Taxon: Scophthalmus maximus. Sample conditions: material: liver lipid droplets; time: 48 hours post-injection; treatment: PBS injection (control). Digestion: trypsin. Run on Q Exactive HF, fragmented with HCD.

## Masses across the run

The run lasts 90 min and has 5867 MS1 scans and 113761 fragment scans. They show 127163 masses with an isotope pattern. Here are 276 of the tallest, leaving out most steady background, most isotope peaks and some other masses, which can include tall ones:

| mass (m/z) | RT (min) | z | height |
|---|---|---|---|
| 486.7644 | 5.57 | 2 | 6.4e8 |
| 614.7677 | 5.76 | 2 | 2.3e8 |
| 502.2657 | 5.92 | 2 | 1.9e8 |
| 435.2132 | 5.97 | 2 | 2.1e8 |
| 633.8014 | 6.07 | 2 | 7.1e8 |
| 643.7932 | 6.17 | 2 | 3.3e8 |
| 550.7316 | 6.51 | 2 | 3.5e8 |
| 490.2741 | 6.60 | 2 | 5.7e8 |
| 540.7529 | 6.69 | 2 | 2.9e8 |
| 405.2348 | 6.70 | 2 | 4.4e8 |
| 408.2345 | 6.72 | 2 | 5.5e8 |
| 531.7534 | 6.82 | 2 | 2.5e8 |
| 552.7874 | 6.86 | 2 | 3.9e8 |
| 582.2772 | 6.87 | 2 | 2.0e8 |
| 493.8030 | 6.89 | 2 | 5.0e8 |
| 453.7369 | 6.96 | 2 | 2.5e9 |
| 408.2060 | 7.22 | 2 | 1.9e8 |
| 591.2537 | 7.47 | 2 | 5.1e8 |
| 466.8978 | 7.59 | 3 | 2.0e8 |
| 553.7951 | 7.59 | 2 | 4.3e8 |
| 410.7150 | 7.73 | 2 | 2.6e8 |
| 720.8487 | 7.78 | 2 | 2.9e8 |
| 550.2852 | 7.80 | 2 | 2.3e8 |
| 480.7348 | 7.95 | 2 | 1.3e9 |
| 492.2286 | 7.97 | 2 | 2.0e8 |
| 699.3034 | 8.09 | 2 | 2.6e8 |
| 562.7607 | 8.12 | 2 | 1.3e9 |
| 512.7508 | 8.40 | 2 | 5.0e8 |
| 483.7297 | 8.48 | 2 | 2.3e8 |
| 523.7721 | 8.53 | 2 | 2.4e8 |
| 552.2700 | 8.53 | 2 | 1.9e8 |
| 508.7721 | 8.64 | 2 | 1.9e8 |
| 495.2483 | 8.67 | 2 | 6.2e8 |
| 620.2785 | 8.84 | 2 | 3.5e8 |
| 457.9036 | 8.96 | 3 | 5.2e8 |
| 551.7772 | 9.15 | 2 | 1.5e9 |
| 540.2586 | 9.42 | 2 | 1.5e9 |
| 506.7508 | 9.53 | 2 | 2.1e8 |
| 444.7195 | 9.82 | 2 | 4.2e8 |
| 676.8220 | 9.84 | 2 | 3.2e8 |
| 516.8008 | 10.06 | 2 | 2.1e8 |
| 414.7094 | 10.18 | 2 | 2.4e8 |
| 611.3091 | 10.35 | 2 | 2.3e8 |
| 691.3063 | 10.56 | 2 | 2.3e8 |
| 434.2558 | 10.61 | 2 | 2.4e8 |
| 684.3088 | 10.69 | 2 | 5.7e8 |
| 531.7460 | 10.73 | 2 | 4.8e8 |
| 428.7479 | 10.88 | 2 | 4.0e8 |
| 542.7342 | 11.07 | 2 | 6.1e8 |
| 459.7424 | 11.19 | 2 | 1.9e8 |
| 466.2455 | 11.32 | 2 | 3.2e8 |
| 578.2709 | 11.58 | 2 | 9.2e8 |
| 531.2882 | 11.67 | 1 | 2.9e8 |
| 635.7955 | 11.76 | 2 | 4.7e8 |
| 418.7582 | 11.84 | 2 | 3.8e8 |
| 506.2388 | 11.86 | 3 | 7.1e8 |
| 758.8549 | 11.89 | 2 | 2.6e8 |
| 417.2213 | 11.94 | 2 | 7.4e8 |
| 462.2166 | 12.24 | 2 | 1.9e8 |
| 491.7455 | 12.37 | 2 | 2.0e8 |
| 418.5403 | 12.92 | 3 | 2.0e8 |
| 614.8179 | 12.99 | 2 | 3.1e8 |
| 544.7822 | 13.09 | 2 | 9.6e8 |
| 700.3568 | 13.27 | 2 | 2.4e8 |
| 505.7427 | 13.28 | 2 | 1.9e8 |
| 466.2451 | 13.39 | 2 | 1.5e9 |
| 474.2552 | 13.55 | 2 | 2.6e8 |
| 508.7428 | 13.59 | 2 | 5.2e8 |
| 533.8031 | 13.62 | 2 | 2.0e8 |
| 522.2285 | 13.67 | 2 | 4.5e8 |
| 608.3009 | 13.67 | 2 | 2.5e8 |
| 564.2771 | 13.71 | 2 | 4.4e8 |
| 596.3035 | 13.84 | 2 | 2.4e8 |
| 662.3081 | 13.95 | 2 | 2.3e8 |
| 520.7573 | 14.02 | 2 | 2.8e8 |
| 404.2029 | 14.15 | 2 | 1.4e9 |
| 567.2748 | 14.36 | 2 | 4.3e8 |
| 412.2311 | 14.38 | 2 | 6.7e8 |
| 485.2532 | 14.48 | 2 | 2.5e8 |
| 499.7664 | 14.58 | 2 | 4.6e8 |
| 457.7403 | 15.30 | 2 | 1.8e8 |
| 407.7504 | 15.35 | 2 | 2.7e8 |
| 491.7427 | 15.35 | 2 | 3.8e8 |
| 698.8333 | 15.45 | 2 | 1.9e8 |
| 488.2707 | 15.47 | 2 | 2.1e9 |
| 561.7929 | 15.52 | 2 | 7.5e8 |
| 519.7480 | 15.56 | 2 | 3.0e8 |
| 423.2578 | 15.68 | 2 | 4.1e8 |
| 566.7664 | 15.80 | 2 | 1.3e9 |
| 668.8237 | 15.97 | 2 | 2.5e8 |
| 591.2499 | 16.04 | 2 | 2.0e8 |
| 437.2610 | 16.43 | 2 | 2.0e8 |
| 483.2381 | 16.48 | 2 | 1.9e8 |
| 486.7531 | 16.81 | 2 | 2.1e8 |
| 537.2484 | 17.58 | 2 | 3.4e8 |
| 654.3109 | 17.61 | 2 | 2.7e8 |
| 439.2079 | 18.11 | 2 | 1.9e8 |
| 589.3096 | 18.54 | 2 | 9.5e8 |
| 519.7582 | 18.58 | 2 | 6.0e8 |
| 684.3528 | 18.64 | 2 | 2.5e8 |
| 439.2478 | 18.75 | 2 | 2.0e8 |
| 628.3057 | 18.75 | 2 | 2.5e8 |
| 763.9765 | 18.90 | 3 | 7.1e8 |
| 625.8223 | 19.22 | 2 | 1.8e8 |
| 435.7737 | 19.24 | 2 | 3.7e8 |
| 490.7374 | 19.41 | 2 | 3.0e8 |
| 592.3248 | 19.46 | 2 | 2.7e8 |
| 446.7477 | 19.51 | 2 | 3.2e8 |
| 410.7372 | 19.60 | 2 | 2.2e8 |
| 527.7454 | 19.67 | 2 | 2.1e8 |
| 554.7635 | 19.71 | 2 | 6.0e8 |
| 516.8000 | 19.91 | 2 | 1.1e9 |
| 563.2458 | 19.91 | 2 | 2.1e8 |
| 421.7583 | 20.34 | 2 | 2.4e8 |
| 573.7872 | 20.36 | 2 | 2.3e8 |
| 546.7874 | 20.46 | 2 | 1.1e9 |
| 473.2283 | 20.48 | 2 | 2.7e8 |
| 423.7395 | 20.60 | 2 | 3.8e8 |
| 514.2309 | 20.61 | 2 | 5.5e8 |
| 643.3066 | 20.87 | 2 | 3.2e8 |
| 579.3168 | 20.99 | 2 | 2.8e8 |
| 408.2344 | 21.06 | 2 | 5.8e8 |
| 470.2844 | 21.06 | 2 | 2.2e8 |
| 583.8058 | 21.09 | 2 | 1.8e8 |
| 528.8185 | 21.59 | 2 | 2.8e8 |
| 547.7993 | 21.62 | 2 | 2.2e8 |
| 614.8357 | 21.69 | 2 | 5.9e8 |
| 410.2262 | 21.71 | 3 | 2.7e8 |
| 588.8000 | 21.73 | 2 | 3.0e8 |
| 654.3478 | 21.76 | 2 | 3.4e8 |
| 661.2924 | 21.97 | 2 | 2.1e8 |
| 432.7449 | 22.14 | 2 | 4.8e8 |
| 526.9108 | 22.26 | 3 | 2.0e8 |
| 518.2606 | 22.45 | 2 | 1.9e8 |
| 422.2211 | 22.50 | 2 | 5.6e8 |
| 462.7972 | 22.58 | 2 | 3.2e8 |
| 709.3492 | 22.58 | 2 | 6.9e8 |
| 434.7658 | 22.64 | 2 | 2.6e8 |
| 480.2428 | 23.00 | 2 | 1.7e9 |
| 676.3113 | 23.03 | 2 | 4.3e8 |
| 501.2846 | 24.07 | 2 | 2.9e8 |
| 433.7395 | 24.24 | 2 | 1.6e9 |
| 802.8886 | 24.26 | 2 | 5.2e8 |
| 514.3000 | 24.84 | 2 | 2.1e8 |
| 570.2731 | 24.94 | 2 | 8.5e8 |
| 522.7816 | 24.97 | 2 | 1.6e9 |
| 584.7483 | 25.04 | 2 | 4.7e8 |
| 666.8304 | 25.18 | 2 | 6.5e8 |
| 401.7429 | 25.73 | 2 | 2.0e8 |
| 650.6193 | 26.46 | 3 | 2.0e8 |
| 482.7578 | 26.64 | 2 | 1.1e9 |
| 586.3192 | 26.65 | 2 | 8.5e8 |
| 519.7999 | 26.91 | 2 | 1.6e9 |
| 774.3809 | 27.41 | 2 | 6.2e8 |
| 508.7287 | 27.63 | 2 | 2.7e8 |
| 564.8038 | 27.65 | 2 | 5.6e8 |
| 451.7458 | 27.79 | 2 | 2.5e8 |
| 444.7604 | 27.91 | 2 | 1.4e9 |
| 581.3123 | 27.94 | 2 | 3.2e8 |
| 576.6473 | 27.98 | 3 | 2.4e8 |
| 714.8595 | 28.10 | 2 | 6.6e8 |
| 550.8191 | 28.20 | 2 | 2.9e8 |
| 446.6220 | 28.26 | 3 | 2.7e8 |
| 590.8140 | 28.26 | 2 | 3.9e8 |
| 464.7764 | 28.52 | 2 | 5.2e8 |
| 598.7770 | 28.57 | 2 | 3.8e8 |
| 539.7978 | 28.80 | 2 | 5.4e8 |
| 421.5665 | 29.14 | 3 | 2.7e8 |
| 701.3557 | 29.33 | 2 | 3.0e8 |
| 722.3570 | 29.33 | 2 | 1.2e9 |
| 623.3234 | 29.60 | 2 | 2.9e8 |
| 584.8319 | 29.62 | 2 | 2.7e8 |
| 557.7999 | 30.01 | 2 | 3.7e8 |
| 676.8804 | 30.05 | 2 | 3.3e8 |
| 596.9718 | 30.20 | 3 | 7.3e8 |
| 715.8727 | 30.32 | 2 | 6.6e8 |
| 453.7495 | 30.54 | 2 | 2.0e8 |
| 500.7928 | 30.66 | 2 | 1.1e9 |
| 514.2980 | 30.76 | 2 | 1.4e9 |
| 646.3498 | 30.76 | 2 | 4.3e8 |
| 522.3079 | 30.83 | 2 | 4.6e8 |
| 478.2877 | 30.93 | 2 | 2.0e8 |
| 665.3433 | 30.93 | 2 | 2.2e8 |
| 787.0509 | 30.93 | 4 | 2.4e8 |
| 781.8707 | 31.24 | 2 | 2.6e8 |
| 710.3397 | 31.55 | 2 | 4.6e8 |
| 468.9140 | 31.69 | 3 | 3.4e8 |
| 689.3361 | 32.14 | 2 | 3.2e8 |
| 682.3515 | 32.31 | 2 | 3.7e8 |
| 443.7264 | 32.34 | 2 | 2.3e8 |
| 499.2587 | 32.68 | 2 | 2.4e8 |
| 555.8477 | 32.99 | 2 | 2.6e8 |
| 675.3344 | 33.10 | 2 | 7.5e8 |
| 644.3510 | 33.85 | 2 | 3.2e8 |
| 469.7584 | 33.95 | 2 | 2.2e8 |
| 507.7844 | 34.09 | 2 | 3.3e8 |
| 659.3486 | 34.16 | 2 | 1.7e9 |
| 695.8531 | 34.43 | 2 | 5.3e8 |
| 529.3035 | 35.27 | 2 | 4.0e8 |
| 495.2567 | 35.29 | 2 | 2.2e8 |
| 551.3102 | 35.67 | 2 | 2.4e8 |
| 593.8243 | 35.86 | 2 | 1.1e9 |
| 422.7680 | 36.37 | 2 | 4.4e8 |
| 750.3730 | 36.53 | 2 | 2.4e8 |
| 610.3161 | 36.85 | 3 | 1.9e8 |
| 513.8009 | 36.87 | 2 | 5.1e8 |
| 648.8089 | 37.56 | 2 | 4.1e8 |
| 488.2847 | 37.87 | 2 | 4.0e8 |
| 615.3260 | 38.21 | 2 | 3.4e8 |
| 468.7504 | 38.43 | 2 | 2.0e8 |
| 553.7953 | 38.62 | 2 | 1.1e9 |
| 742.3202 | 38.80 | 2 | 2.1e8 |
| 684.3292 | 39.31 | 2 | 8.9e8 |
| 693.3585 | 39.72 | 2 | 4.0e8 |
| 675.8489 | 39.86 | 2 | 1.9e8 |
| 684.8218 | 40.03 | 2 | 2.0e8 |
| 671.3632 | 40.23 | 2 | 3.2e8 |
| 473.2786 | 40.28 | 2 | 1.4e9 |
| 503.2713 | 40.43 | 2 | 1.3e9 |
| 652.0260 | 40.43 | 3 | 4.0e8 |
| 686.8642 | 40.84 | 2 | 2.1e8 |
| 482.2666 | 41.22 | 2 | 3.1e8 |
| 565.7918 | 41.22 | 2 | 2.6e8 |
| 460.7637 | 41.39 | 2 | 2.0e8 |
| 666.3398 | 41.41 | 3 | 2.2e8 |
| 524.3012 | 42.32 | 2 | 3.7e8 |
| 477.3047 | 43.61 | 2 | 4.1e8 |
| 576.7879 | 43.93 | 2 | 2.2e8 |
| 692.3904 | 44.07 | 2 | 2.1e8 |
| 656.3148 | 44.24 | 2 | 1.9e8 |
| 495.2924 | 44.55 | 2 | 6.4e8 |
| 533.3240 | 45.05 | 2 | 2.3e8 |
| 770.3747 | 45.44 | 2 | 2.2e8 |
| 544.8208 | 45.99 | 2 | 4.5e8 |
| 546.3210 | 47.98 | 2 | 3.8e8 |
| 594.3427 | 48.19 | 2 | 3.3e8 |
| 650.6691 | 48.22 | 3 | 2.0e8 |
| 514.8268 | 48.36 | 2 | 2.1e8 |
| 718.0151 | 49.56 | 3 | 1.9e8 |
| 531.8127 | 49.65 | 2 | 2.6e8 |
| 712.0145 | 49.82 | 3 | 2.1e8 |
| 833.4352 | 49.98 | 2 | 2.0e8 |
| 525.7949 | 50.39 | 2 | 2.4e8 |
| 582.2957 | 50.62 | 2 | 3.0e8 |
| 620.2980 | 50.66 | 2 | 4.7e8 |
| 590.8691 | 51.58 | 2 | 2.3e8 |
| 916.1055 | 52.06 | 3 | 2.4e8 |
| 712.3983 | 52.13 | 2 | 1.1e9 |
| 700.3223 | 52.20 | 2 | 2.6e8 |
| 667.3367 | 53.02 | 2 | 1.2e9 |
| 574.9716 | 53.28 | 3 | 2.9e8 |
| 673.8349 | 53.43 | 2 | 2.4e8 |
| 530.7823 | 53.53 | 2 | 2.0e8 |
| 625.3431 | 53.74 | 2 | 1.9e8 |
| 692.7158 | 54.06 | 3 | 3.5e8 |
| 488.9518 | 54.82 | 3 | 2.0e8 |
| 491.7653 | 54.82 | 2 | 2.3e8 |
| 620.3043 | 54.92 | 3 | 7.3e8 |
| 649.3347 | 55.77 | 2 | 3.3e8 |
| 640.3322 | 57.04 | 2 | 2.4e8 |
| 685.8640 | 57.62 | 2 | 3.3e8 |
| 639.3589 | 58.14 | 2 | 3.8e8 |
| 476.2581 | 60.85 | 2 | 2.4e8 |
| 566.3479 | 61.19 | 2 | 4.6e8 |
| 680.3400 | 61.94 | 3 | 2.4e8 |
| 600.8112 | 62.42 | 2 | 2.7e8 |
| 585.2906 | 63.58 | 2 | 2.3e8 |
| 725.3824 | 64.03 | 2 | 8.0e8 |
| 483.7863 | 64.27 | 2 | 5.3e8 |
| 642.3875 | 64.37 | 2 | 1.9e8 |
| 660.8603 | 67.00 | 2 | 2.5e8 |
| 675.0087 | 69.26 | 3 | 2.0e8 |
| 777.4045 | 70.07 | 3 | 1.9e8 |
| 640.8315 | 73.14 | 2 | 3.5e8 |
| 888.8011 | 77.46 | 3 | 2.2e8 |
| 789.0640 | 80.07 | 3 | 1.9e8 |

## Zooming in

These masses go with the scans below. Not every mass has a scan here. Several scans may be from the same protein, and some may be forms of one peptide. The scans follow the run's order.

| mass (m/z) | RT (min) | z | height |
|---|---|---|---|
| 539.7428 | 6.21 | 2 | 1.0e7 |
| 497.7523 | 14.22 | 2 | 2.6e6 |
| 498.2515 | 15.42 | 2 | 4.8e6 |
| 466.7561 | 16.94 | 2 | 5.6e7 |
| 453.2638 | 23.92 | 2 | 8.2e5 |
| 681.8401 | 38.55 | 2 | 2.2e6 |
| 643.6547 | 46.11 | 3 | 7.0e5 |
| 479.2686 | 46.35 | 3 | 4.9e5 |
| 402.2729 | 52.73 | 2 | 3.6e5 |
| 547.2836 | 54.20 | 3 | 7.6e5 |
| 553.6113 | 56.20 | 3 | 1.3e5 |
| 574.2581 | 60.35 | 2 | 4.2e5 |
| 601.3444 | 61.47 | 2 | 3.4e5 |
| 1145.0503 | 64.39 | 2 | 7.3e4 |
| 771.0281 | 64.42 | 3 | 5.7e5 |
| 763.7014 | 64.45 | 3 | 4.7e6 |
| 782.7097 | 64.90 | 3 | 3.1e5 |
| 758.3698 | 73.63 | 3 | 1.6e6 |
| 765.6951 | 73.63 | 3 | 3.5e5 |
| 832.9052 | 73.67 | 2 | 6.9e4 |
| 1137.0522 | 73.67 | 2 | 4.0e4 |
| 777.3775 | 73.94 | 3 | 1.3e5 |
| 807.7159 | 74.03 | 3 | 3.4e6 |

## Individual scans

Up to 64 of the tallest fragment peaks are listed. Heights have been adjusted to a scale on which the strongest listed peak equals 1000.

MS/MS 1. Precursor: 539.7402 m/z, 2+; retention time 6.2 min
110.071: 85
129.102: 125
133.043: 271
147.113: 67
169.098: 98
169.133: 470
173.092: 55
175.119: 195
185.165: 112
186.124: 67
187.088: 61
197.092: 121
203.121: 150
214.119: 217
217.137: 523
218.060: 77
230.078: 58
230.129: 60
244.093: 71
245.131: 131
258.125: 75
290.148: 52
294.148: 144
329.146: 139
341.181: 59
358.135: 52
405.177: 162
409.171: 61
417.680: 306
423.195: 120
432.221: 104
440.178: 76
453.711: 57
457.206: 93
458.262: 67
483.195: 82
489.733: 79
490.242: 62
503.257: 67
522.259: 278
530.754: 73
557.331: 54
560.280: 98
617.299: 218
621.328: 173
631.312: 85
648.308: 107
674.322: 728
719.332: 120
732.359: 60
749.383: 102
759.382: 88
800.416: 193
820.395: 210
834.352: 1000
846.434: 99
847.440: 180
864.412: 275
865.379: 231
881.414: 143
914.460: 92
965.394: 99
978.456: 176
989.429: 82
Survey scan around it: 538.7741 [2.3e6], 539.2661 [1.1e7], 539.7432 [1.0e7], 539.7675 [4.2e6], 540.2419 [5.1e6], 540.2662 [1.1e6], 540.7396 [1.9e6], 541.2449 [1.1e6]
Putative IDs: {"LMC(cam)GGGAAADR": 0.99}
Peak annotations: 175.12 is y1; 290.15 is y2; 432.22 is y4; 503.26 is y5; 560.28 is y6; 617.30 is y7; 674.32 is y8; 834.35 is y9; 417.68 is y9^2; 965.39 is y10; 483.20 is y10^2; 245.13 is b2; 409.17 is y9-17^2; 217.14 is a2; 133.04 is immonium C(cam)
Likely also present: VNDQVVEM(ox)K, 2+, precursor 539.27. Ions: 147.11 is y1; 214.12 is b2; 294.15 is y2; 329.15 is b3; 457.21 is b4; 522.26 is y4; 621.33 is y5; 749.38 is y6; 864.41 is y7; 978.46 is y8

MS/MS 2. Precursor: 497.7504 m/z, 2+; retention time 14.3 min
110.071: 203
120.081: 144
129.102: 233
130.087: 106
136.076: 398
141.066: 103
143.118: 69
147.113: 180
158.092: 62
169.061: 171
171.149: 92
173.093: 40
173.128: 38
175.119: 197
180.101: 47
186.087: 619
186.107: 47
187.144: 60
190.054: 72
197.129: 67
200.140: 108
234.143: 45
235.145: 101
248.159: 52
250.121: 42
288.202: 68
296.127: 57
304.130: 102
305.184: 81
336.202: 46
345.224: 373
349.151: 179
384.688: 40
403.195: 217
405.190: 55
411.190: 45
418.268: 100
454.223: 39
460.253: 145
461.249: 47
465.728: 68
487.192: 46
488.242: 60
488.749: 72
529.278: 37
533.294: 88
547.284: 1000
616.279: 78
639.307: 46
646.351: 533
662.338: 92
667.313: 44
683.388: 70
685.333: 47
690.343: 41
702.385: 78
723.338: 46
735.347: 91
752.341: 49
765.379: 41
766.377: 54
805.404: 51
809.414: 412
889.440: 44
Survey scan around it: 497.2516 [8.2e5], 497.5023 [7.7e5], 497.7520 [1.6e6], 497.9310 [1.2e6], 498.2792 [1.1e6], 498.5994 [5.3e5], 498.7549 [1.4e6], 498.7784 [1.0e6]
Putative IDs: {"ANYVSN(deam)GLR": 0.99}
Peak annotations: 175.12 is y1; 288.20 is y2; 345.22 is y3; 460.25 is y4; 547.28 is y5; 646.35 is y6; 809.41 is y7; 186.09 is b2; 349.15 is b3; 529.28 is y5-18; 169.06 is b2-17; 158.09 is a2; 488.75 is p-18^2; 136.08 is immonium Y

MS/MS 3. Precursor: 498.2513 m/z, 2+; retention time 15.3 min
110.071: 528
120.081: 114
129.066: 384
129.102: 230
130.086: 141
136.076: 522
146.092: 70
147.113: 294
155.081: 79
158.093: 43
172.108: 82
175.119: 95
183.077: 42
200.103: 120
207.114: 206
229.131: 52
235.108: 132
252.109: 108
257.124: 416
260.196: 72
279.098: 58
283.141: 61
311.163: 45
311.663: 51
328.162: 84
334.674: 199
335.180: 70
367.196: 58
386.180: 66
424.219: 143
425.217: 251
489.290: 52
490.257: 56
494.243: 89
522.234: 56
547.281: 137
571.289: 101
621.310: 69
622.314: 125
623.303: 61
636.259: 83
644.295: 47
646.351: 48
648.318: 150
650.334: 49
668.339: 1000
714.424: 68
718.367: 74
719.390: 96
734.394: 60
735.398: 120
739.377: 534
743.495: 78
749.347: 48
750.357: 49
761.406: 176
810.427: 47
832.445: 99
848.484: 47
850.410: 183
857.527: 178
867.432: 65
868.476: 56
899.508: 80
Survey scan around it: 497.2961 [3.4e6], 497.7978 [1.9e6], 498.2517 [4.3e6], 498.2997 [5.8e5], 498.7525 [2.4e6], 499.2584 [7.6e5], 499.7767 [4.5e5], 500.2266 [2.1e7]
Putative IDs: {"GAQAPFGGYK": 0.99}
Peak annotations: 147.11 is y1; 367.20 is y3; 424.22 is y4; 571.29 is y5; 668.34 is y6; 334.67 is y6^2; 739.38 is y7; 867.43 is y8; 129.07 is b2; 257.12 is b3; 328.16 is b4; 425.22 is b5; 129.10 is y1-18; 130.09 is y1-17; 850.41 is y8-17; 229.13 is a3; 172.11 is int AQ-28; 200.10 is int AQ; 522.23 is int PFGGY; 120.08 is immonium F; 136.08 is immonium Y

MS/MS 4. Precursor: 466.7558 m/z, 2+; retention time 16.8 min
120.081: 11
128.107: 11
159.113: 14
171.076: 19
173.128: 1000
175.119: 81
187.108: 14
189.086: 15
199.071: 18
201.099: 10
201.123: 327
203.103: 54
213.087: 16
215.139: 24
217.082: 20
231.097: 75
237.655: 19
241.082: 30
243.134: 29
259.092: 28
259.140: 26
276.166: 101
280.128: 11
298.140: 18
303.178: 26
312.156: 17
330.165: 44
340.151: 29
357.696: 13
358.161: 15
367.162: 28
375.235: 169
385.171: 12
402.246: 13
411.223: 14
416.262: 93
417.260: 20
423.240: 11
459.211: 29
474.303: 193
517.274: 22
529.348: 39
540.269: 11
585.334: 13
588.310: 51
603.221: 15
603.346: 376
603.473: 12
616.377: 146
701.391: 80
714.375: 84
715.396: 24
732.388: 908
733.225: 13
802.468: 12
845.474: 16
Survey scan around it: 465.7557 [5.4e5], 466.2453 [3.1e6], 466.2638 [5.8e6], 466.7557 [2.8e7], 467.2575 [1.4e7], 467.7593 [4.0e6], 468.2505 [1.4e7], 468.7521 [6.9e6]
Putative IDs: {"SLEEVVTR": 0.99}
Peak annotations: 175.12 is y1; 276.17 is y2; 375.24 is y3; 474.30 is y4; 237.66 is y4^2; 603.35 is y5; 732.39 is y6; 845.47 is y7; 423.24 is y7^2; 201.12 is b2; 330.17 is b3; 459.21 is b4; 259.14 is y2-17; 585.33 is y5-18; 714.38 is y6-18; 357.70 is y6-18^2; 312.16 is b3-18; 540.27 is b5-18; 173.13 is a2; 215.14 is int LE-28; 231.10 is int EE-28; 241.08 is int EE-18; 243.13 is int LE; 259.09 is int EE; 340.15 is int EEV-18; 358.16 is int EEV

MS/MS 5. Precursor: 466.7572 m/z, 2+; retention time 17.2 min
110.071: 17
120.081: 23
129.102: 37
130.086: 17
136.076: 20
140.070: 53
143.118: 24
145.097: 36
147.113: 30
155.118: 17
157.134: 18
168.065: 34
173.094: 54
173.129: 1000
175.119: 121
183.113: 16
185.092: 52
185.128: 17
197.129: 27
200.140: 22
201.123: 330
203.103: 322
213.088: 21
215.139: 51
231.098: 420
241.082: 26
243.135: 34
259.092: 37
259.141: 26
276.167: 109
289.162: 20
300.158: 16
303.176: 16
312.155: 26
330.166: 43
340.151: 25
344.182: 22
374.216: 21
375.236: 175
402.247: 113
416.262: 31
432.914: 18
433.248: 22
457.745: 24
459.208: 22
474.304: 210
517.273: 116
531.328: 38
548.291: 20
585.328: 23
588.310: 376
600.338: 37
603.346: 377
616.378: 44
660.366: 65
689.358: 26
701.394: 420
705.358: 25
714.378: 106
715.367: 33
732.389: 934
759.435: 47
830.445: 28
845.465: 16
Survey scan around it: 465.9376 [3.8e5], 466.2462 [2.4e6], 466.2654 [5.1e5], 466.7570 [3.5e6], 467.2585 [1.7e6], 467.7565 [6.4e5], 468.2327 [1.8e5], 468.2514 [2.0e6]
Same precursor as scan 4 and at about the same time. Recurring here: that scan's b4, y1, y2, y3, y4, y5, y6 and y7.
Putative IDs: {"SLEEVVTR": 0.99}
Peak annotations: 175.12 is y1; 276.17 is y2; 375.24 is y3; 474.30 is y4; 603.35 is y5; 732.39 is y6; 845.47 is y7; 201.12 is b2; 330.17 is b3; 459.21 is b4; 259.14 is y2-17; 714.38 is y6-18; 715.37 is y6-17; 183.11 is b2-18; 312.16 is b3-18; 173.13 is a2; 215.14 is int LE-28; 231.10 is int EE-28; 241.08 is int EE-18; 243.14 is int LE; 259.09 is int EE

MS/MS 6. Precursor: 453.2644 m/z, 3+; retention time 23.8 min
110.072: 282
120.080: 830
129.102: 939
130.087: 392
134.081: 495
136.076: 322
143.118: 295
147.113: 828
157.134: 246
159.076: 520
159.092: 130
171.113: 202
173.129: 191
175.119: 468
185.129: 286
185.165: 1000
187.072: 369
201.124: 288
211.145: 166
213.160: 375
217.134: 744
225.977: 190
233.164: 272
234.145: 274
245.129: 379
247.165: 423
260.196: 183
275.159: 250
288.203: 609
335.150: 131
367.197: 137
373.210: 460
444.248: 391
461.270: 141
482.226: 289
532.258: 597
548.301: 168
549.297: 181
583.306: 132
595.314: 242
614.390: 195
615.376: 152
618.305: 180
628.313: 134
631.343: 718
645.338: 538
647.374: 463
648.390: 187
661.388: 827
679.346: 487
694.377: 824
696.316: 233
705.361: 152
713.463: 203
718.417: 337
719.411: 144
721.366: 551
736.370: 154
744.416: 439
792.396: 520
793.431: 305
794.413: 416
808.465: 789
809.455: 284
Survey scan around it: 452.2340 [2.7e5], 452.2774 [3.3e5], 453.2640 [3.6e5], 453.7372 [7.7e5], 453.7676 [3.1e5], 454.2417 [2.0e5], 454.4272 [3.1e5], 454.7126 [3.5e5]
Putative IDs: unknown

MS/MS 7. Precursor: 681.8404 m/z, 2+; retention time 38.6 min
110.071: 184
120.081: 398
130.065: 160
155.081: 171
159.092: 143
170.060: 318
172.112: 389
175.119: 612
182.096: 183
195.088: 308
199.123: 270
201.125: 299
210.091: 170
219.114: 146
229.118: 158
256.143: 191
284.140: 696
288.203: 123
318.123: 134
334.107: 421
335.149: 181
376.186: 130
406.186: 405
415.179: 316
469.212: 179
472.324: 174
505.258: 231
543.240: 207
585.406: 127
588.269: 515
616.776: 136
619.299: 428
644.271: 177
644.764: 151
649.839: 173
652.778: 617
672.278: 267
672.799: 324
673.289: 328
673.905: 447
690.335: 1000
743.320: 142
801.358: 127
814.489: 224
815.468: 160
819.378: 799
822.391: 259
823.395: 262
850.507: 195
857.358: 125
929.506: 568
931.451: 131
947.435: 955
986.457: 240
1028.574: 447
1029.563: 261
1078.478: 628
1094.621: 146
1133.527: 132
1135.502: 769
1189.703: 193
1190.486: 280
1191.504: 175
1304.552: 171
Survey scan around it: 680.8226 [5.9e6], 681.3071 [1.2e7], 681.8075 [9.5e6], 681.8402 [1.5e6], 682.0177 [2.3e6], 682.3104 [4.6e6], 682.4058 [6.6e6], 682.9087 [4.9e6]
Putative IDs: no peptide assigned

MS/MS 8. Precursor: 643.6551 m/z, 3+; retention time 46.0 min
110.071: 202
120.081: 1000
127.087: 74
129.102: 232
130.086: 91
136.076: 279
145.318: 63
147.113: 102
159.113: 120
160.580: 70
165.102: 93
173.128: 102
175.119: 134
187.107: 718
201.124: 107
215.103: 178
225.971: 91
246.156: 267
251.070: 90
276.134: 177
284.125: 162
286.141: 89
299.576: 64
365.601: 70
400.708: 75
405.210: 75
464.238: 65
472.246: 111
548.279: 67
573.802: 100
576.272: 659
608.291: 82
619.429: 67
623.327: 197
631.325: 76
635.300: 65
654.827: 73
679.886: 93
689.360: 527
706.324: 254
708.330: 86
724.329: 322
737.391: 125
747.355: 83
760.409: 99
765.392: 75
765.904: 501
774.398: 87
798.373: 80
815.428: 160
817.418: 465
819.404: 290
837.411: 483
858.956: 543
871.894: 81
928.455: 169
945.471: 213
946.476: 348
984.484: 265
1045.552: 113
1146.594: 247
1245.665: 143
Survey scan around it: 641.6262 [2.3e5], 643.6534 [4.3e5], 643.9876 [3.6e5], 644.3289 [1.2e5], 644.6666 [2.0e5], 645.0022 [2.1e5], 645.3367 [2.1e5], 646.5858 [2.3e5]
Putative IDs: {"LHGADETLFQQLSQDAR": 0.99}
Peak annotations: 175.12 is y1; 246.16 is y2; 576.27 is y5; 689.36 is y6; 817.42 is y7; 945.47 is y8; 724.33 is b7; 837.41 is b8; 984.48 is b9; 928.46 is y8-17; 464.24 is y8-18^2; 706.32 is b7-18; 819.40 is b8-18; 173.13 is int LS-28; 201.12 is int LS; 276.13 is int FQ; 110.07 is immonium H; 120.08 is immonium F
Likely also present: DVSVGDIVTVGEC(cam)RPLSK, 3+, precursor 644.34. Ions: 147.11 is y1; 215.10 is b2; 760.41 is y6; 946.48 is y8; 1045.55 is y9; 1146.59 is y10; 1245.67 is y11

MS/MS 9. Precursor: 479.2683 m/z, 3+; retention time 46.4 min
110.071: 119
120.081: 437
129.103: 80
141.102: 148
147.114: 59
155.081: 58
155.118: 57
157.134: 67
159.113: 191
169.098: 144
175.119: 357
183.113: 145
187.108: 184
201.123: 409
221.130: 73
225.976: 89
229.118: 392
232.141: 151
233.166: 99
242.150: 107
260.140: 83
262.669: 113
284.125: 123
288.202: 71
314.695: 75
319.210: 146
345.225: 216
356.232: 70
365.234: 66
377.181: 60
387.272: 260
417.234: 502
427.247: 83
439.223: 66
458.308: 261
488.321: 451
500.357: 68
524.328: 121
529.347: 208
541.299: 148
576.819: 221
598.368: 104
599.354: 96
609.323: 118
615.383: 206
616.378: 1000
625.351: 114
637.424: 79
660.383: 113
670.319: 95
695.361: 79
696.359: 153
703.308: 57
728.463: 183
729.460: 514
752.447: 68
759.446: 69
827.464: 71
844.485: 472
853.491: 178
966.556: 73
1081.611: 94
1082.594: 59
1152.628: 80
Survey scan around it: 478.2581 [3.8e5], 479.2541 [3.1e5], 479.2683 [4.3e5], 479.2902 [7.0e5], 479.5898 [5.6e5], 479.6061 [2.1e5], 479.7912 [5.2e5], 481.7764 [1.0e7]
Putative IDs: {"VSPADLTDLHVIR": 0.99}
Peak annotations: 175.12 is y1; 288.20 is y2; 387.27 is y3; 524.33 is y4; 262.67 is y4^2; 637.42 is y5; 319.21 is y5^2; 752.45 is y6; 853.49 is y7; 427.25 is y7^2; 966.56 is y8; 1081.61 is y9; 541.30 is y9^2; 1152.63 is y10; 576.82 is y10^2; 625.35 is y11^2; 417.23 is y11^3; 187.11 is b2; 169.10 is b2-18; 159.11 is a2; 284.13 is int PAD; 110.07 is immonium H
Likely also present: LDLQTVLR, 2+, precursor 479.29. Ions: 229.12 is b2; 488.32 is y4; 616.38 is y5; 729.46 is y6; 844.49 is y7

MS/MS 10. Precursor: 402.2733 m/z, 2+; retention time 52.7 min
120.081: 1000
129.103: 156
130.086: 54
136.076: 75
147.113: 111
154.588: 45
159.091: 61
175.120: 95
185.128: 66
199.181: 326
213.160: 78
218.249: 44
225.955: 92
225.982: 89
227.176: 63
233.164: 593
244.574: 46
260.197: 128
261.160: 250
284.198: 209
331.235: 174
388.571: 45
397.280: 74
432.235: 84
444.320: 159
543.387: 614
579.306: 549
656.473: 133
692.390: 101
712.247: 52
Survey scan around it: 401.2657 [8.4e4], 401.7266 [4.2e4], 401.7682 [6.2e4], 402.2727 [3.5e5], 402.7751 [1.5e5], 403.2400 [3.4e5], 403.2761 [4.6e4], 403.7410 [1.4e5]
Putative IDs: {"FLVIALK": 0.75, "FLVLALK": 0.25}
Peak annotations under the best match: 147.11 is y1; 260.20 is y2; 331.24 is y3; 444.32 is y4; 543.39 is y5; 656.47 is y6; 261.16 is b2; 129.10 is y1-18; 130.09 is y1-17; 233.16 is a2; 185.13 is int IA; 213.16 is int LV; 284.20 is int VIA; 397.28 is int LVIA; 120.08 is immonium F

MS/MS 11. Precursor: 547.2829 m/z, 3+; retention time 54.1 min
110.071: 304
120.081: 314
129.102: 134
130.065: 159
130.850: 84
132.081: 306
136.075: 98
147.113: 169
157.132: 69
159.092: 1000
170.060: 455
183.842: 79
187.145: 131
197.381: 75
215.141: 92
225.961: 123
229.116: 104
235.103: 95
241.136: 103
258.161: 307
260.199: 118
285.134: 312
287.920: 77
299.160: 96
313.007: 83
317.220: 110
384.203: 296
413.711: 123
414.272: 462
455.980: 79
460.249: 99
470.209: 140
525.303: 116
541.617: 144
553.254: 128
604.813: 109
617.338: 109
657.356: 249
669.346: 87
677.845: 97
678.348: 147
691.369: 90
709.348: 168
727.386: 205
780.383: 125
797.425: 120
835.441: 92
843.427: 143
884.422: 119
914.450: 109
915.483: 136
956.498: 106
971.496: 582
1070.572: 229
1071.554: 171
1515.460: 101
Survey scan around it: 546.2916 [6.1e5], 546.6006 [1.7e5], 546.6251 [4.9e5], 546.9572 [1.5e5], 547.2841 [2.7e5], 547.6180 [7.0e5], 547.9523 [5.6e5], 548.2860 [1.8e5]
Putative IDs: {"WVFHVGAWDQPGLK": 0.99}
Peak annotations: 147.11 is y1; 260.20 is y2; 317.22 is y3; 414.27 is y4; 657.36 is y6; 843.43 is y7; 971.50 is y9; 1070.57 is y10; 677.85 is y12^2; 727.39 is y13^2; 669.35 is b5; 797.43 is b7; 129.10 is y1-18; 525.30 is y5-17; 413.71 is y7-17^2; 258.16 is a2; 541.62 is p-17^3; 285.13 is int FH; 384.20 is int VFH; 110.07 is immonium H; 120.08 is immonium F; 159.09 is immonium W; 678.35 is y12^2 13C

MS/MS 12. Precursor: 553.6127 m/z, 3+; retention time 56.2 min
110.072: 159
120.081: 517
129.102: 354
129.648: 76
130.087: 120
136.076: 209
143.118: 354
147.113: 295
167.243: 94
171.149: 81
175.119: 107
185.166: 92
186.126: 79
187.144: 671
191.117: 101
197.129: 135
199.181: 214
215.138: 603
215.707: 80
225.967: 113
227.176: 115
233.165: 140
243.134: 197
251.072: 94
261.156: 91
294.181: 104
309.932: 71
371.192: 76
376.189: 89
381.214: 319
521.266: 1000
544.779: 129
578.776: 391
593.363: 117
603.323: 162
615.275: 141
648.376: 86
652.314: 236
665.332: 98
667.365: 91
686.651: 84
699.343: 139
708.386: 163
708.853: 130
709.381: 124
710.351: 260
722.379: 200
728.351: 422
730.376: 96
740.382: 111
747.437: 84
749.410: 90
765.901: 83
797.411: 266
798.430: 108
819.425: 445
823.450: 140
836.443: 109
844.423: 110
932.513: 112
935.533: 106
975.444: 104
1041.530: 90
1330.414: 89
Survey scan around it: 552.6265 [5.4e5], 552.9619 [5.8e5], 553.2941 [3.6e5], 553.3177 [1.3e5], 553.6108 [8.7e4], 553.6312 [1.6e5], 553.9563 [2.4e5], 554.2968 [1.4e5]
Putative IDs: {"ELLFDPFGHNSNLR": 0.99}
Peak annotations: 175.12 is y1; 603.32 is y5; 740.38 is y6; 1041.53 is y9; 521.27 is y9^2; 578.78 is y10^2; 652.31 is y11^2; 708.85 is y12^2; 243.13 is b2; 844.42 is b7-18; 215.14 is a2; 376.19 is int LFD; 110.07 is immonium H; 120.08 is immonium F

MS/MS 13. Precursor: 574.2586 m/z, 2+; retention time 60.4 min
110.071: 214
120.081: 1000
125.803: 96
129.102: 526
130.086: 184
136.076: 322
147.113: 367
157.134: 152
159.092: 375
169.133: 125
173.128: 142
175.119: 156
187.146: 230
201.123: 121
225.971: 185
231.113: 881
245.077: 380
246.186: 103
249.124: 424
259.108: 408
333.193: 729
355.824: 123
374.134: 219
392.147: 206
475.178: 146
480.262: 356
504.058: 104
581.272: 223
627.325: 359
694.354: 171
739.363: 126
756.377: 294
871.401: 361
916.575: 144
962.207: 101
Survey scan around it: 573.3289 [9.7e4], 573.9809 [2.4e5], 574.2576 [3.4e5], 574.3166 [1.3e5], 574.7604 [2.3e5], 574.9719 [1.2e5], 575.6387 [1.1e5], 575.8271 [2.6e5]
Putative IDs: {"EFDEFFWK": 0.99}
Peak annotations: 147.11 is y1; 333.19 is y2; 480.26 is y3; 627.33 is y4; 756.38 is y5; 871.40 is y6; 392.15 is b3; 129.10 is y1-18; 130.09 is y1-17; 259.11 is b2-18; 374.13 is b3-18; 249.12 is a2; 245.08 is int DE; 120.08 is immonium F; 159.09 is immonium W

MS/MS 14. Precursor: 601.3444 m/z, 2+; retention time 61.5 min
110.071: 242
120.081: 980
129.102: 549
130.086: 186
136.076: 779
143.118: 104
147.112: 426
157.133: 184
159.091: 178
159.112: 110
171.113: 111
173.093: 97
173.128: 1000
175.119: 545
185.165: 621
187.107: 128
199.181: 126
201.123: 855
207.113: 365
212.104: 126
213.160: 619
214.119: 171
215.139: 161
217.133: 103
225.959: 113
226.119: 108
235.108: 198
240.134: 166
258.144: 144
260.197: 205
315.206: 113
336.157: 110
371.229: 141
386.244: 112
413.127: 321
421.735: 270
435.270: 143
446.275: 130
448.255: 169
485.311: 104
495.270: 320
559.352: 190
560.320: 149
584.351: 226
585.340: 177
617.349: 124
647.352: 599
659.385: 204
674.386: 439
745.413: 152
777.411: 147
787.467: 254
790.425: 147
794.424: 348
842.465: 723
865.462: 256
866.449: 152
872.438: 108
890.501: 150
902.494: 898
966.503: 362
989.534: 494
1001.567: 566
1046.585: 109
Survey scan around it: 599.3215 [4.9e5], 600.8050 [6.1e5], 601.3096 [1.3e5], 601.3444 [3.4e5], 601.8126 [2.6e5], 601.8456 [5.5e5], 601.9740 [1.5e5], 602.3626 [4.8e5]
Putative IDs: {"SLVDIDLASLR": 0.99}
Peak annotations: 175.12 is y1; 446.28 is y4; 559.35 is y5; 674.39 is y6; 787.47 is y7; 902.49 is y8; 1001.57 is y9; 201.12 is b2; 173.13 is a2

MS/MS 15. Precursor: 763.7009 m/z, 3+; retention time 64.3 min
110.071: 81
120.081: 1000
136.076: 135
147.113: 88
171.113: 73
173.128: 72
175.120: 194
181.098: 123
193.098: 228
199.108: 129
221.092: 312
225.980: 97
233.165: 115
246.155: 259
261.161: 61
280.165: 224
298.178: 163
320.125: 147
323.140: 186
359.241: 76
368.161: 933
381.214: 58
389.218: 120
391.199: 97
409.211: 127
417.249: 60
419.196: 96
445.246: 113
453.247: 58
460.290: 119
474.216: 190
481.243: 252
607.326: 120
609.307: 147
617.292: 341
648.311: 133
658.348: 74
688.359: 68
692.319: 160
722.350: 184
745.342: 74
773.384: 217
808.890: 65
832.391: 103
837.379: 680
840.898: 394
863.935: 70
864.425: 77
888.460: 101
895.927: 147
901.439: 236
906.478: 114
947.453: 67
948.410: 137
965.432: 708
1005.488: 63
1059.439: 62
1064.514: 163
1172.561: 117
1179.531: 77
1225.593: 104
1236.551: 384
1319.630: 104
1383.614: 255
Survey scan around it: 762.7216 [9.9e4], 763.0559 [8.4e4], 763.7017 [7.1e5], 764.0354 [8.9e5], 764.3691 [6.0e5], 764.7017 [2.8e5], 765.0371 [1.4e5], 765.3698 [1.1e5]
Putative IDs: {"GYFIQPTVFGDVQDDM(ox)TIAR": 0.99}
Peak annotations: 175.12 is y1; 246.16 is y2; 359.24 is y3; 460.29 is y4; 607.33 is y5; 722.35 is y6; 837.38 is y7; 419.20 is y7^2; 965.43 is y8; 1064.51 is y9; 1179.53 is y10; 1236.55 is y11; 1383.61 is y12; 692.32 is y12^2; 840.90 is y15^2; 221.09 is b2; 368.16 is b3; 481.24 is b4; 609.31 is b5; 906.48 is b8; 1225.59 is b11; 658.35 is y6-64; 773.38 is y7-64; 901.44 is y8-64; 948.41 is y8-17; 474.22 is y8-18^2; 1172.56 is y11-64; 1319.63 is y12-64; 832.39 is y15-17^2; 895.93 is y16-18^2; 888.46 is b8-18; 193.10 is a2; 453.25 is a4; 171.11 is int PT-28; 181.10 is int PT-18; 199.11 is int PT; 233.17 is int FI-28; 261.16 is int FI; 280.17 is int PTV-18; 298.18 is int PTV; 320.13 is int FGD; 389.22 is int FIQ; 445.25 is int PTVF; 617.29 is int PTVFGD; 120.08 is immonium F; 136.08 is immonium Y

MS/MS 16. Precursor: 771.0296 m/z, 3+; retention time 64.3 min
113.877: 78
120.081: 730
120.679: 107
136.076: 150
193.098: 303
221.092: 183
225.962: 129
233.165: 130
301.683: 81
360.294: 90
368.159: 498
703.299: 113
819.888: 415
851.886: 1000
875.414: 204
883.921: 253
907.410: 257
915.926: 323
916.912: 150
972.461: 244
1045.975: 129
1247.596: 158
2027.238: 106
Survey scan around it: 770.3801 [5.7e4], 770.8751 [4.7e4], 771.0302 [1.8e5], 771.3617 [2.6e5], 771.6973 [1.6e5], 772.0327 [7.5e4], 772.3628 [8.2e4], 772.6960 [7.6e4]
Putative IDs: {"GYFIQPTVFGDVQDDM(ox)TIAR plus a sodium ion in place of a proton (+21.982 Da), site not determined": 0.40}
Peak annotations: 703.30 is y12^2; 851.89 is y15^2; 915.93 is y16^2; 972.46 is y17^2; 1045.98 is y18^2; 221.09 is b2; 368.16 is b3; 819.89 is y15-64^2; 883.92 is y16-64^2; 907.41 is y16-17^2; 193.10 is a2; 120.08 is immonium F; 136.08 is immonium Y

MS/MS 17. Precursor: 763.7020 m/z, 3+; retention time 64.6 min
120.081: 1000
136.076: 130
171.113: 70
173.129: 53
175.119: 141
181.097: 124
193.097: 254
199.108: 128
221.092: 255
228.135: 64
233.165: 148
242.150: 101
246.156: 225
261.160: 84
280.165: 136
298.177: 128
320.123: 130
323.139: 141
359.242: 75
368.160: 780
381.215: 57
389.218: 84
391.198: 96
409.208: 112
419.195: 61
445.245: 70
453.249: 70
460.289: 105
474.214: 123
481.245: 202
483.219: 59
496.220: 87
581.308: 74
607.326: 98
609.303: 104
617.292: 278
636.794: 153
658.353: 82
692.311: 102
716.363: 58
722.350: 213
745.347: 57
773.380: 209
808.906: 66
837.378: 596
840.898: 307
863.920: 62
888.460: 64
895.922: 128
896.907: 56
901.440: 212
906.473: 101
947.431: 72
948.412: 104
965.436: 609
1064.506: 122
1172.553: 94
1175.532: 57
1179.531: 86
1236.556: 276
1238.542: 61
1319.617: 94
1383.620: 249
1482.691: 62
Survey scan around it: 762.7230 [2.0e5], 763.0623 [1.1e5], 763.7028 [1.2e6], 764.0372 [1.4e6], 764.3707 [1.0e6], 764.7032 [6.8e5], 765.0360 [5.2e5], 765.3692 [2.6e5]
Same precursor as scan 15 and at about the same time. Shared peaks include that scan's y7^2, y8, y9, y10, y11, y12, y12^2 and y15^2.
Putative IDs: {"GYFIQPTVFGDVQDDM(ox)TIAR": 0.99}
Peak annotations: 175.12 is y1; 246.16 is y2; 359.24 is y3; 460.29 is y4; 607.33 is y5; 722.35 is y6; 837.38 is y7; 419.20 is y7^2; 965.44 is y8; 483.22 is y8^2; 1064.51 is y9; 1179.53 is y10; 1236.56 is y11; 1383.62 is y12; 692.31 is y12^2; 1482.69 is y13; 840.90 is y15^2; 221.09 is b2; 368.16 is b3; 481.25 is b4; 609.30 is b5; 906.47 is b8; 658.35 is y6-64; 773.38 is y7-64; 901.44 is y8-64; 947.43 is y8-18; 948.41 is y8-17; 474.21 is y8-18^2; 1172.55 is y11-64; 1319.62 is y12-64; 895.92 is y16-18^2; 888.46 is b8-18; 193.10 is a2; 453.25 is a4; 581.31 is a5; 171.11 is int PT-28; 181.10 is int PT-18; 199.11 is int PT; 228.14 is int VQ; 233.17 is int FI-28; 242.15 is int IQ; 261.16 is int FI; 280.17 is int PTV-18; 298.18 is int PTV; 320.12 is int FGD; 389.22 is int FIQ; 445.25 is int PTVF; 617.29 is int PTVFGD; 120.08 is immonium F; 136.08 is immonium Y

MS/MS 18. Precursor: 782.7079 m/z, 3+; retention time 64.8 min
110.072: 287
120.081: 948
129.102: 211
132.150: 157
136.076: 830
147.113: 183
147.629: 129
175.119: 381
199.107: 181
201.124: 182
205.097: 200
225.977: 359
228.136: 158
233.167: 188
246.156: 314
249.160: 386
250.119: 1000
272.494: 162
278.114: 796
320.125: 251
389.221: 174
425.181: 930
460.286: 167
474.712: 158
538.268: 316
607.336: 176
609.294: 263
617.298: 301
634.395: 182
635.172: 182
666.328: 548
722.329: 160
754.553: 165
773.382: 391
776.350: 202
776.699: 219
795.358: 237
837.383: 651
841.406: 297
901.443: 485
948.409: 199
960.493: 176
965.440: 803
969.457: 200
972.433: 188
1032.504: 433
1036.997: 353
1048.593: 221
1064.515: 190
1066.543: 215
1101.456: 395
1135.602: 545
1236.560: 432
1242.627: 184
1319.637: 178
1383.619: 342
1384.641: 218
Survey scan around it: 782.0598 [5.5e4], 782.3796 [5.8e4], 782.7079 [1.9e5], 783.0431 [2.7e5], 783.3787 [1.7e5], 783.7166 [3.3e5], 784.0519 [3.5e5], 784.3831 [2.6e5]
Relative to scan 17, this peptide measures about 57.02 Da heavier. Shared peaks include scan 17's y1, y2, y4, y7, y8, y9, y11 and y12. Moved by the same mass: that scan's b2 to 278.11, b3 to 425.18, b4 to 538.27, b5 to 666.33.
Putative IDs: {"(cam)-GYFIQPTVFGDVQDDM(ox)TIAR": 0.75}
Peak annotations: 175.12 is y1; 246.16 is y2; 460.29 is y4; 837.38 is y7; 965.44 is y8; 1064.52 is y9; 1236.56 is y11; 1383.62 is y12; 278.11 is b2; 425.18 is b3; 538.27 is b4; 666.33 is b5; 773.38 is y7-64; 901.44 is y8-64; 948.41 is y8-17; 474.71 is y8-17^2; 250.12 is a2; 776.70 is p-18^3; 199.11 is int PT; 201.12 is int TV; 205.10 is int FG; 228.14 is int VQ; 320.13 is int FGD; 389.22 is int FIQ; 617.30 is int PTVFGD; 120.08 is immonium F; 136.08 is immonium Y

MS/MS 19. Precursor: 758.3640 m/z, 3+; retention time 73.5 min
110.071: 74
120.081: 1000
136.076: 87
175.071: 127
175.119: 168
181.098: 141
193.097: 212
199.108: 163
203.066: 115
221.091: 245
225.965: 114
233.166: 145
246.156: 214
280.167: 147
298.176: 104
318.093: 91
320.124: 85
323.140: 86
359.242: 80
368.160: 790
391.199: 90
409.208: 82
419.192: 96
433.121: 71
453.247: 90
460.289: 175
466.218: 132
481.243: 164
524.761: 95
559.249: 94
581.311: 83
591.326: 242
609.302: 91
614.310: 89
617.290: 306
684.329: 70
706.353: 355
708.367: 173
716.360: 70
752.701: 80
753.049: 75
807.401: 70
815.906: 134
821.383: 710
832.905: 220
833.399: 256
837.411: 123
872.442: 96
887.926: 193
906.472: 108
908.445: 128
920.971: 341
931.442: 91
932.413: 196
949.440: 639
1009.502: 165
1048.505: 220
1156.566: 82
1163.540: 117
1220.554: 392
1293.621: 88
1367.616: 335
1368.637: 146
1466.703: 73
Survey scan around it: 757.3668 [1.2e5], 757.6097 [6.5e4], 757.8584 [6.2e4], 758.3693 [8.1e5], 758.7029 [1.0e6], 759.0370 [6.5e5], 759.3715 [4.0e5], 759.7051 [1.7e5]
Compared with scan 15, this peptide measures about 16.01 Da lighter. Recurring here: scan 15's b3, b4, b5, b8, y1, y2, y3 and y4. Moved by the same mass: scan 15's y5 to 591.33, y7 to 821.38, y8 to 949.44, y9 to 1048.51, y10 to 1163.54.
Putative IDs: {"GYFIQPTVFGDVQDDMTIAR": 0.90}
Peak annotations: 175.12 is y1; 246.16 is y2; 359.24 is y3; 460.29 is y4; 591.33 is y5; 821.38 is y7; 949.44 is y8; 1048.51 is y9; 524.76 is y9^2; 1163.54 is y10; 1220.55 is y11; 1367.62 is y12; 1466.70 is y13; 832.91 is y15^2; 221.09 is b2; 368.16 is b3; 481.24 is b4; 609.30 is b5; 706.35 is b6; 807.40 is b7; 906.47 is b8; 931.44 is y8-18; 932.41 is y8-17; 466.22 is y8-18^2; 887.93 is y16-18^2; 193.10 is a2; 453.25 is a4; 581.31 is a5; 752.70 is p-17^3; 181.10 is int PT-18; 199.11 is int PT; 280.17 is int PTV-18; 298.18 is int PTV; 320.12 is int FGD; 419.19 is int VFGD; 617.29 is int PTVFGD; 120.08 is immonium F; 136.08 is immonium Y
Likely also present: DSDDPLSHIHFTAEGEVTFR, 3+, precursor 758.35. Ions: 203.07 is b2; 318.09 is b3; 433.12 is b4; 708.37 is y6; 837.41 is y7; 908.45 is y8; 1156.57 is y10; 1293.62 is y11

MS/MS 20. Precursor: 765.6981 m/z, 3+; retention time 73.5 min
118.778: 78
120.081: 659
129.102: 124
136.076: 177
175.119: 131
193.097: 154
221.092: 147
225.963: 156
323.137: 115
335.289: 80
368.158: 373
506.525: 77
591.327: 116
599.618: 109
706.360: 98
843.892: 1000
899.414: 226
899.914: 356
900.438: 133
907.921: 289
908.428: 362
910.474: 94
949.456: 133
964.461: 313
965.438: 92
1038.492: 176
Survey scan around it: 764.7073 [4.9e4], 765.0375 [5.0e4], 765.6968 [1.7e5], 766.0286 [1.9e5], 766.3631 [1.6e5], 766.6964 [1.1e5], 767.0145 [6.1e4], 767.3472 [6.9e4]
Putative IDs: {"GYFIQPTVFGDVQDDMTIAR plus a sodium ion in place of a proton (+21.982 Da), site not determined": 0.40}
Peak annotations: 175.12 is y1; 591.33 is y5; 843.89 is y15^2; 907.92 is y16^2; 964.46 is y17^2; 221.09 is b2; 368.16 is b3; 706.36 is b6; 899.41 is y16-17^2; 193.10 is a2; 120.08 is immonium F; 136.08 is immonium Y; 899.91 is y16-17^2 13C; 908.43 is y16^2 13C

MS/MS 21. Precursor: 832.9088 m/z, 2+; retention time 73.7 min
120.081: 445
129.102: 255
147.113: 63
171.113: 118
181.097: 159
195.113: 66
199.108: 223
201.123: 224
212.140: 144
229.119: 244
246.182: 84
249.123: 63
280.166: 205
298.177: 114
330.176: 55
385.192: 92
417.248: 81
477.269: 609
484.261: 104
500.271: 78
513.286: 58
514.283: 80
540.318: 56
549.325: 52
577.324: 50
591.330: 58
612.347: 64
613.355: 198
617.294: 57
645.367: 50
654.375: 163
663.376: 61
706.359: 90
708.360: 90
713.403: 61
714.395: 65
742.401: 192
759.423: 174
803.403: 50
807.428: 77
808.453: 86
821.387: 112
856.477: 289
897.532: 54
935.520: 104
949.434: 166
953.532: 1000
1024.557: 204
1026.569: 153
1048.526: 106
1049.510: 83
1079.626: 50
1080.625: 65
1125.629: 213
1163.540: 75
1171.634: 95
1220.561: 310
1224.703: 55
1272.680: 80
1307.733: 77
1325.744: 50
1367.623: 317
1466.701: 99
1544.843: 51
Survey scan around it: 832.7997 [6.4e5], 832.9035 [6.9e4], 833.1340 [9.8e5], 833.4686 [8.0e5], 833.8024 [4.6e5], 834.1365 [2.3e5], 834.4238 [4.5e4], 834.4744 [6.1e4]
Relative to scan 19, this peptide measures about 608.27 Da lighter. The peaks in common include scan 19's y5, y7, y8, y10, y11, y12 and y13.
Putative IDs: {"PTVFGDVQDDMTIAR": 0.90}
Peak annotations: 591.33 is y5; 706.36 is y6; 821.39 is y7; 949.43 is y8; 1163.54 is y10; 1220.56 is y11; 1367.62 is y12; 1466.70 is y13; 199.11 is b2; 298.18 is b3; 617.29 is b6; 181.10 is b2-18; 280.17 is b3-18; 484.26 is b5-18; 171.11 is a2; 120.08 is immonium F

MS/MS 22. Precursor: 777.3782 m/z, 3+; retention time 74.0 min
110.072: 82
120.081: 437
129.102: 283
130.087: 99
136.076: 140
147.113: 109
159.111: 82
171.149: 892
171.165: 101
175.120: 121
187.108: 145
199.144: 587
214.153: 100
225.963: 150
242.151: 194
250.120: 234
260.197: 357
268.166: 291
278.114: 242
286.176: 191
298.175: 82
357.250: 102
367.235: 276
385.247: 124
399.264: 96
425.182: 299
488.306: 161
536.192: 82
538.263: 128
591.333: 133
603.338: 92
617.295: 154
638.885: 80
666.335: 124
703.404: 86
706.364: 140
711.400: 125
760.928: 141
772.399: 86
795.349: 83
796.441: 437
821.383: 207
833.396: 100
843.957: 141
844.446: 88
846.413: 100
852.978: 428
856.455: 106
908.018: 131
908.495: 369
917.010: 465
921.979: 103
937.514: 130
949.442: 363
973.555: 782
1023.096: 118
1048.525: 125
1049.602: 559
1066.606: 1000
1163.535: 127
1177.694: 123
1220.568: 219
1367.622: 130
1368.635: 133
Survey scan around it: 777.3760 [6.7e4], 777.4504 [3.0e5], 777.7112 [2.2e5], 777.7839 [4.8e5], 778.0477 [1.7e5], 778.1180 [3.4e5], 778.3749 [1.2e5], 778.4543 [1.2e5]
Compared with scan 19, this peptide measures about 57.04 Da heavier. Shared peaks include scan 19's y1, y5, y7, y8, y9, y10, y11 and y12. Shifted by that mass: scan 19's b5 to 666.34.
Putative IDs: {"(cam)-GYFIQPTVFGDVQDDMTIAR": 0.70}
Peak annotations: 175.12 is y1; 591.33 is y5; 706.36 is y6; 821.38 is y7; 949.44 is y8; 1048.53 is y9; 1163.54 is y10; 1220.57 is y11; 1367.62 is y12; 278.11 is b2; 425.18 is b3; 538.26 is b4; 666.34 is b5; 846.41 is b7-18; 250.12 is a2; 268.17 is int TIA-18; 286.18 is int TIA; 298.18 is int PTV; 617.30 is int PTVFGD; 120.08 is immonium F; 136.08 is immonium Y; 1368.64 is y12 13C

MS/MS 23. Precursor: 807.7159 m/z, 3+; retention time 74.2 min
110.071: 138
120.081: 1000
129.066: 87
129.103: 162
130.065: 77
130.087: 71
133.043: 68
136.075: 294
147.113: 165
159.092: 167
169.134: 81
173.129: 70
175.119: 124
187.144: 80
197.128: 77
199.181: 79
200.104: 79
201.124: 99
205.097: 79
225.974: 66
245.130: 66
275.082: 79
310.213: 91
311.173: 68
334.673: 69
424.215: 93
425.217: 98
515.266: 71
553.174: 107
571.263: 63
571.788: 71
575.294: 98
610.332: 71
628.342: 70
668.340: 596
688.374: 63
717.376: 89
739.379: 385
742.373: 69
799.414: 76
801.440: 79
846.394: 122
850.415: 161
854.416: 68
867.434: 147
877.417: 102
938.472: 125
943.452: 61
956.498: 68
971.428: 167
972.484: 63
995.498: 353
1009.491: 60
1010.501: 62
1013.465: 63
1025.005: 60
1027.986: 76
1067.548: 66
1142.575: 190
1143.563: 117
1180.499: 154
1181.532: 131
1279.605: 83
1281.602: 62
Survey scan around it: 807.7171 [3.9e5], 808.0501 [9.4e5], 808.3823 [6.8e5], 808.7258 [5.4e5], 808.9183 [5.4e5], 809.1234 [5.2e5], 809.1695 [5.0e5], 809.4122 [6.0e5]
Against scan 3, the neutral mass is about 1425.64 Da heavier. The peaks in common include that scan's y1, y4, y6, y6^2, y7 and y8.
Putative IDs: {"AGTVWINC(cam)YDVFGAQAPFGGYK": 0.99}
Peak annotations: 147.11 is y1; 424.22 is y4; 668.34 is y6; 334.67 is y6^2; 739.38 is y7; 867.43 is y8; 938.47 is y9; 995.50 is y10; 1142.58 is y11; 571.79 is y11^2; 129.07 is b2; 515.27 is b5; 628.34 is b6; 1180.50 is b10; 129.10 is y1-18; 130.09 is y1-17; 850.42 is y8-17; 311.17 is b4-18; 610.33 is b6-18; 173.13 is int TV-28; 200.10 is int AQ; 201.12 is int TV; 205.10 is int FG; 245.13 is int PF; 275.08 is int NC(cam); 553.17 is int NC(cam)YD; 120.08 is immonium F; 133.04 is immonium C(cam); 136.08 is immonium Y; 159.09 is immonium W

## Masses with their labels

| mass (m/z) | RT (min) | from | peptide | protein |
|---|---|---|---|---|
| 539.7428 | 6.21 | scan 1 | LMC(cam)GGGAAADR | aldehyde dehydrogenase (NAD(+)) (A0A8D3ED83) |
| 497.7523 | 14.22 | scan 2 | ANYVSN(deam)GLR | aldehyde dehydrogenase (NAD(+)) (A0A8D3ED83) |
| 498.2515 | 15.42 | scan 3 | GAQAPFGGYK | aldehyde dehydrogenase (NAD(+)) (A0A8D3ED83) |
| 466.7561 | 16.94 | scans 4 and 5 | SLEEVVTR | aldehyde dehydrogenase (NAD(+)) (A0A8D3ED83) |
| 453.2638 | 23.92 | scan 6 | no label | - |
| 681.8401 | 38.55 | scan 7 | no label | - |
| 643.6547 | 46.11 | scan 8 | LHGADETLFQQLSQDAR | RING-type E3 ubiquitin transferase (A0A2U9CWU1) |
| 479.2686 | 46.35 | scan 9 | VSPADLTDLHVIR | RING-type E3 ubiquitin transferase (A0A2U9CWU1) |
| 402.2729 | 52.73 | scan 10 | FLVIALK (I or L uncertain) | non-specific serine/threonine protein kinase (A0A6A4S2L6) |
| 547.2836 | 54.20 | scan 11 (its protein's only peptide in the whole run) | WVFHVGAWDQPGLK | Uncharacterized protein (A0A8D3CGZ3) (rests on one peptide) |
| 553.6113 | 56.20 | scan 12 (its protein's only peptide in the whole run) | ELLFDPFGHNSNLR | zc3h7a (rests on one peptide) |
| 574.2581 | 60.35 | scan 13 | EFDEFFWK | RING-type E3 ubiquitin transferase (A0A2U9CWU1) |
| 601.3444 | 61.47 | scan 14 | SLVDIDLASLR | non-specific serine/threonine protein kinase (A0A6A4S2L6) |
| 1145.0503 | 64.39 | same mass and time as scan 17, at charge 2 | GYFIQPTVFGDVQDDM(ox)TIAR | aldehyde dehydrogenase (NAD(+)) (A0A8D3ED83) |
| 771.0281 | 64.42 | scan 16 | GYFIQPTVFGDVQDDM(ox)TIAR plus a sodium ion in place of a proton (+21.982 Da), site not determined (only a guess) | aldehyde dehydrogenase (NAD(+)) (A0A8D3ED83), if the peptide is right |
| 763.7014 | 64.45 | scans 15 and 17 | GYFIQPTVFGDVQDDM(ox)TIAR | aldehyde dehydrogenase (NAD(+)) (A0A8D3ED83) |
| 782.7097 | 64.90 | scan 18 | (cam)-GYFIQPTVFGDVQDDM(ox)TIAR (uncertain) | aldehyde dehydrogenase (NAD(+)) (A0A8D3ED83), if the peptide is right |
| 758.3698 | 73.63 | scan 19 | GYFIQPTVFGDVQDDMTIAR | aldehyde dehydrogenase (NAD(+)) (A0A8D3ED83) |
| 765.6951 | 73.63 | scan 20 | GYFIQPTVFGDVQDDMTIAR plus a sodium ion in place of a proton (+21.982 Da), site not determined (only a guess) | aldehyde dehydrogenase (NAD(+)) (A0A8D3ED83), if the peptide is right |
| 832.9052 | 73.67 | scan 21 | PTVFGDVQDDMTIAR | aldehyde dehydrogenase (NAD(+)) (A0A8D3ED83) |
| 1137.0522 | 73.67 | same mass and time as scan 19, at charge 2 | GYFIQPTVFGDVQDDMTIAR | aldehyde dehydrogenase (NAD(+)) (A0A8D3ED83) |
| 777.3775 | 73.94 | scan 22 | (cam)-GYFIQPTVFGDVQDDMTIAR (uncertain) | aldehyde dehydrogenase (NAD(+)) (A0A8D3ED83), if the peptide is right |
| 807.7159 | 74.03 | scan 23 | AGTVWINC(cam)YDVFGAQAPFGGYK | aldehyde dehydrogenase (NAD(+)) (A0A8D3ED83) |

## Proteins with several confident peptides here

- Scans 1, 2, 3, 4, 5, 15, 17, 19, 21 and 23: 7 peptides of aldehyde dehydrogenase (NAD(+)) (LOC118302465, A0A8D3ED83). These scans cover residues 390-420, 435-442 and 462-492 of its 523 residues. Scans 16, 18, 20 and 22 may belong here too.
- Scans 8, 9 and 13: 3 peptides of RING-type E3 ubiquitin transferase (SMAX5B_020926, A0A2U9CWU1). These scans cover residues 1083-1099, 3765-3772 and 4961-4973 of its 5258 residues.
- Scans 10 and 14: 2 peptides of non-specific serine/threonine protein kinase (F2P81_021516, A0A6A4S2L6). These scans cover residues 9-19 and 1094-1100 of its 2440 residues.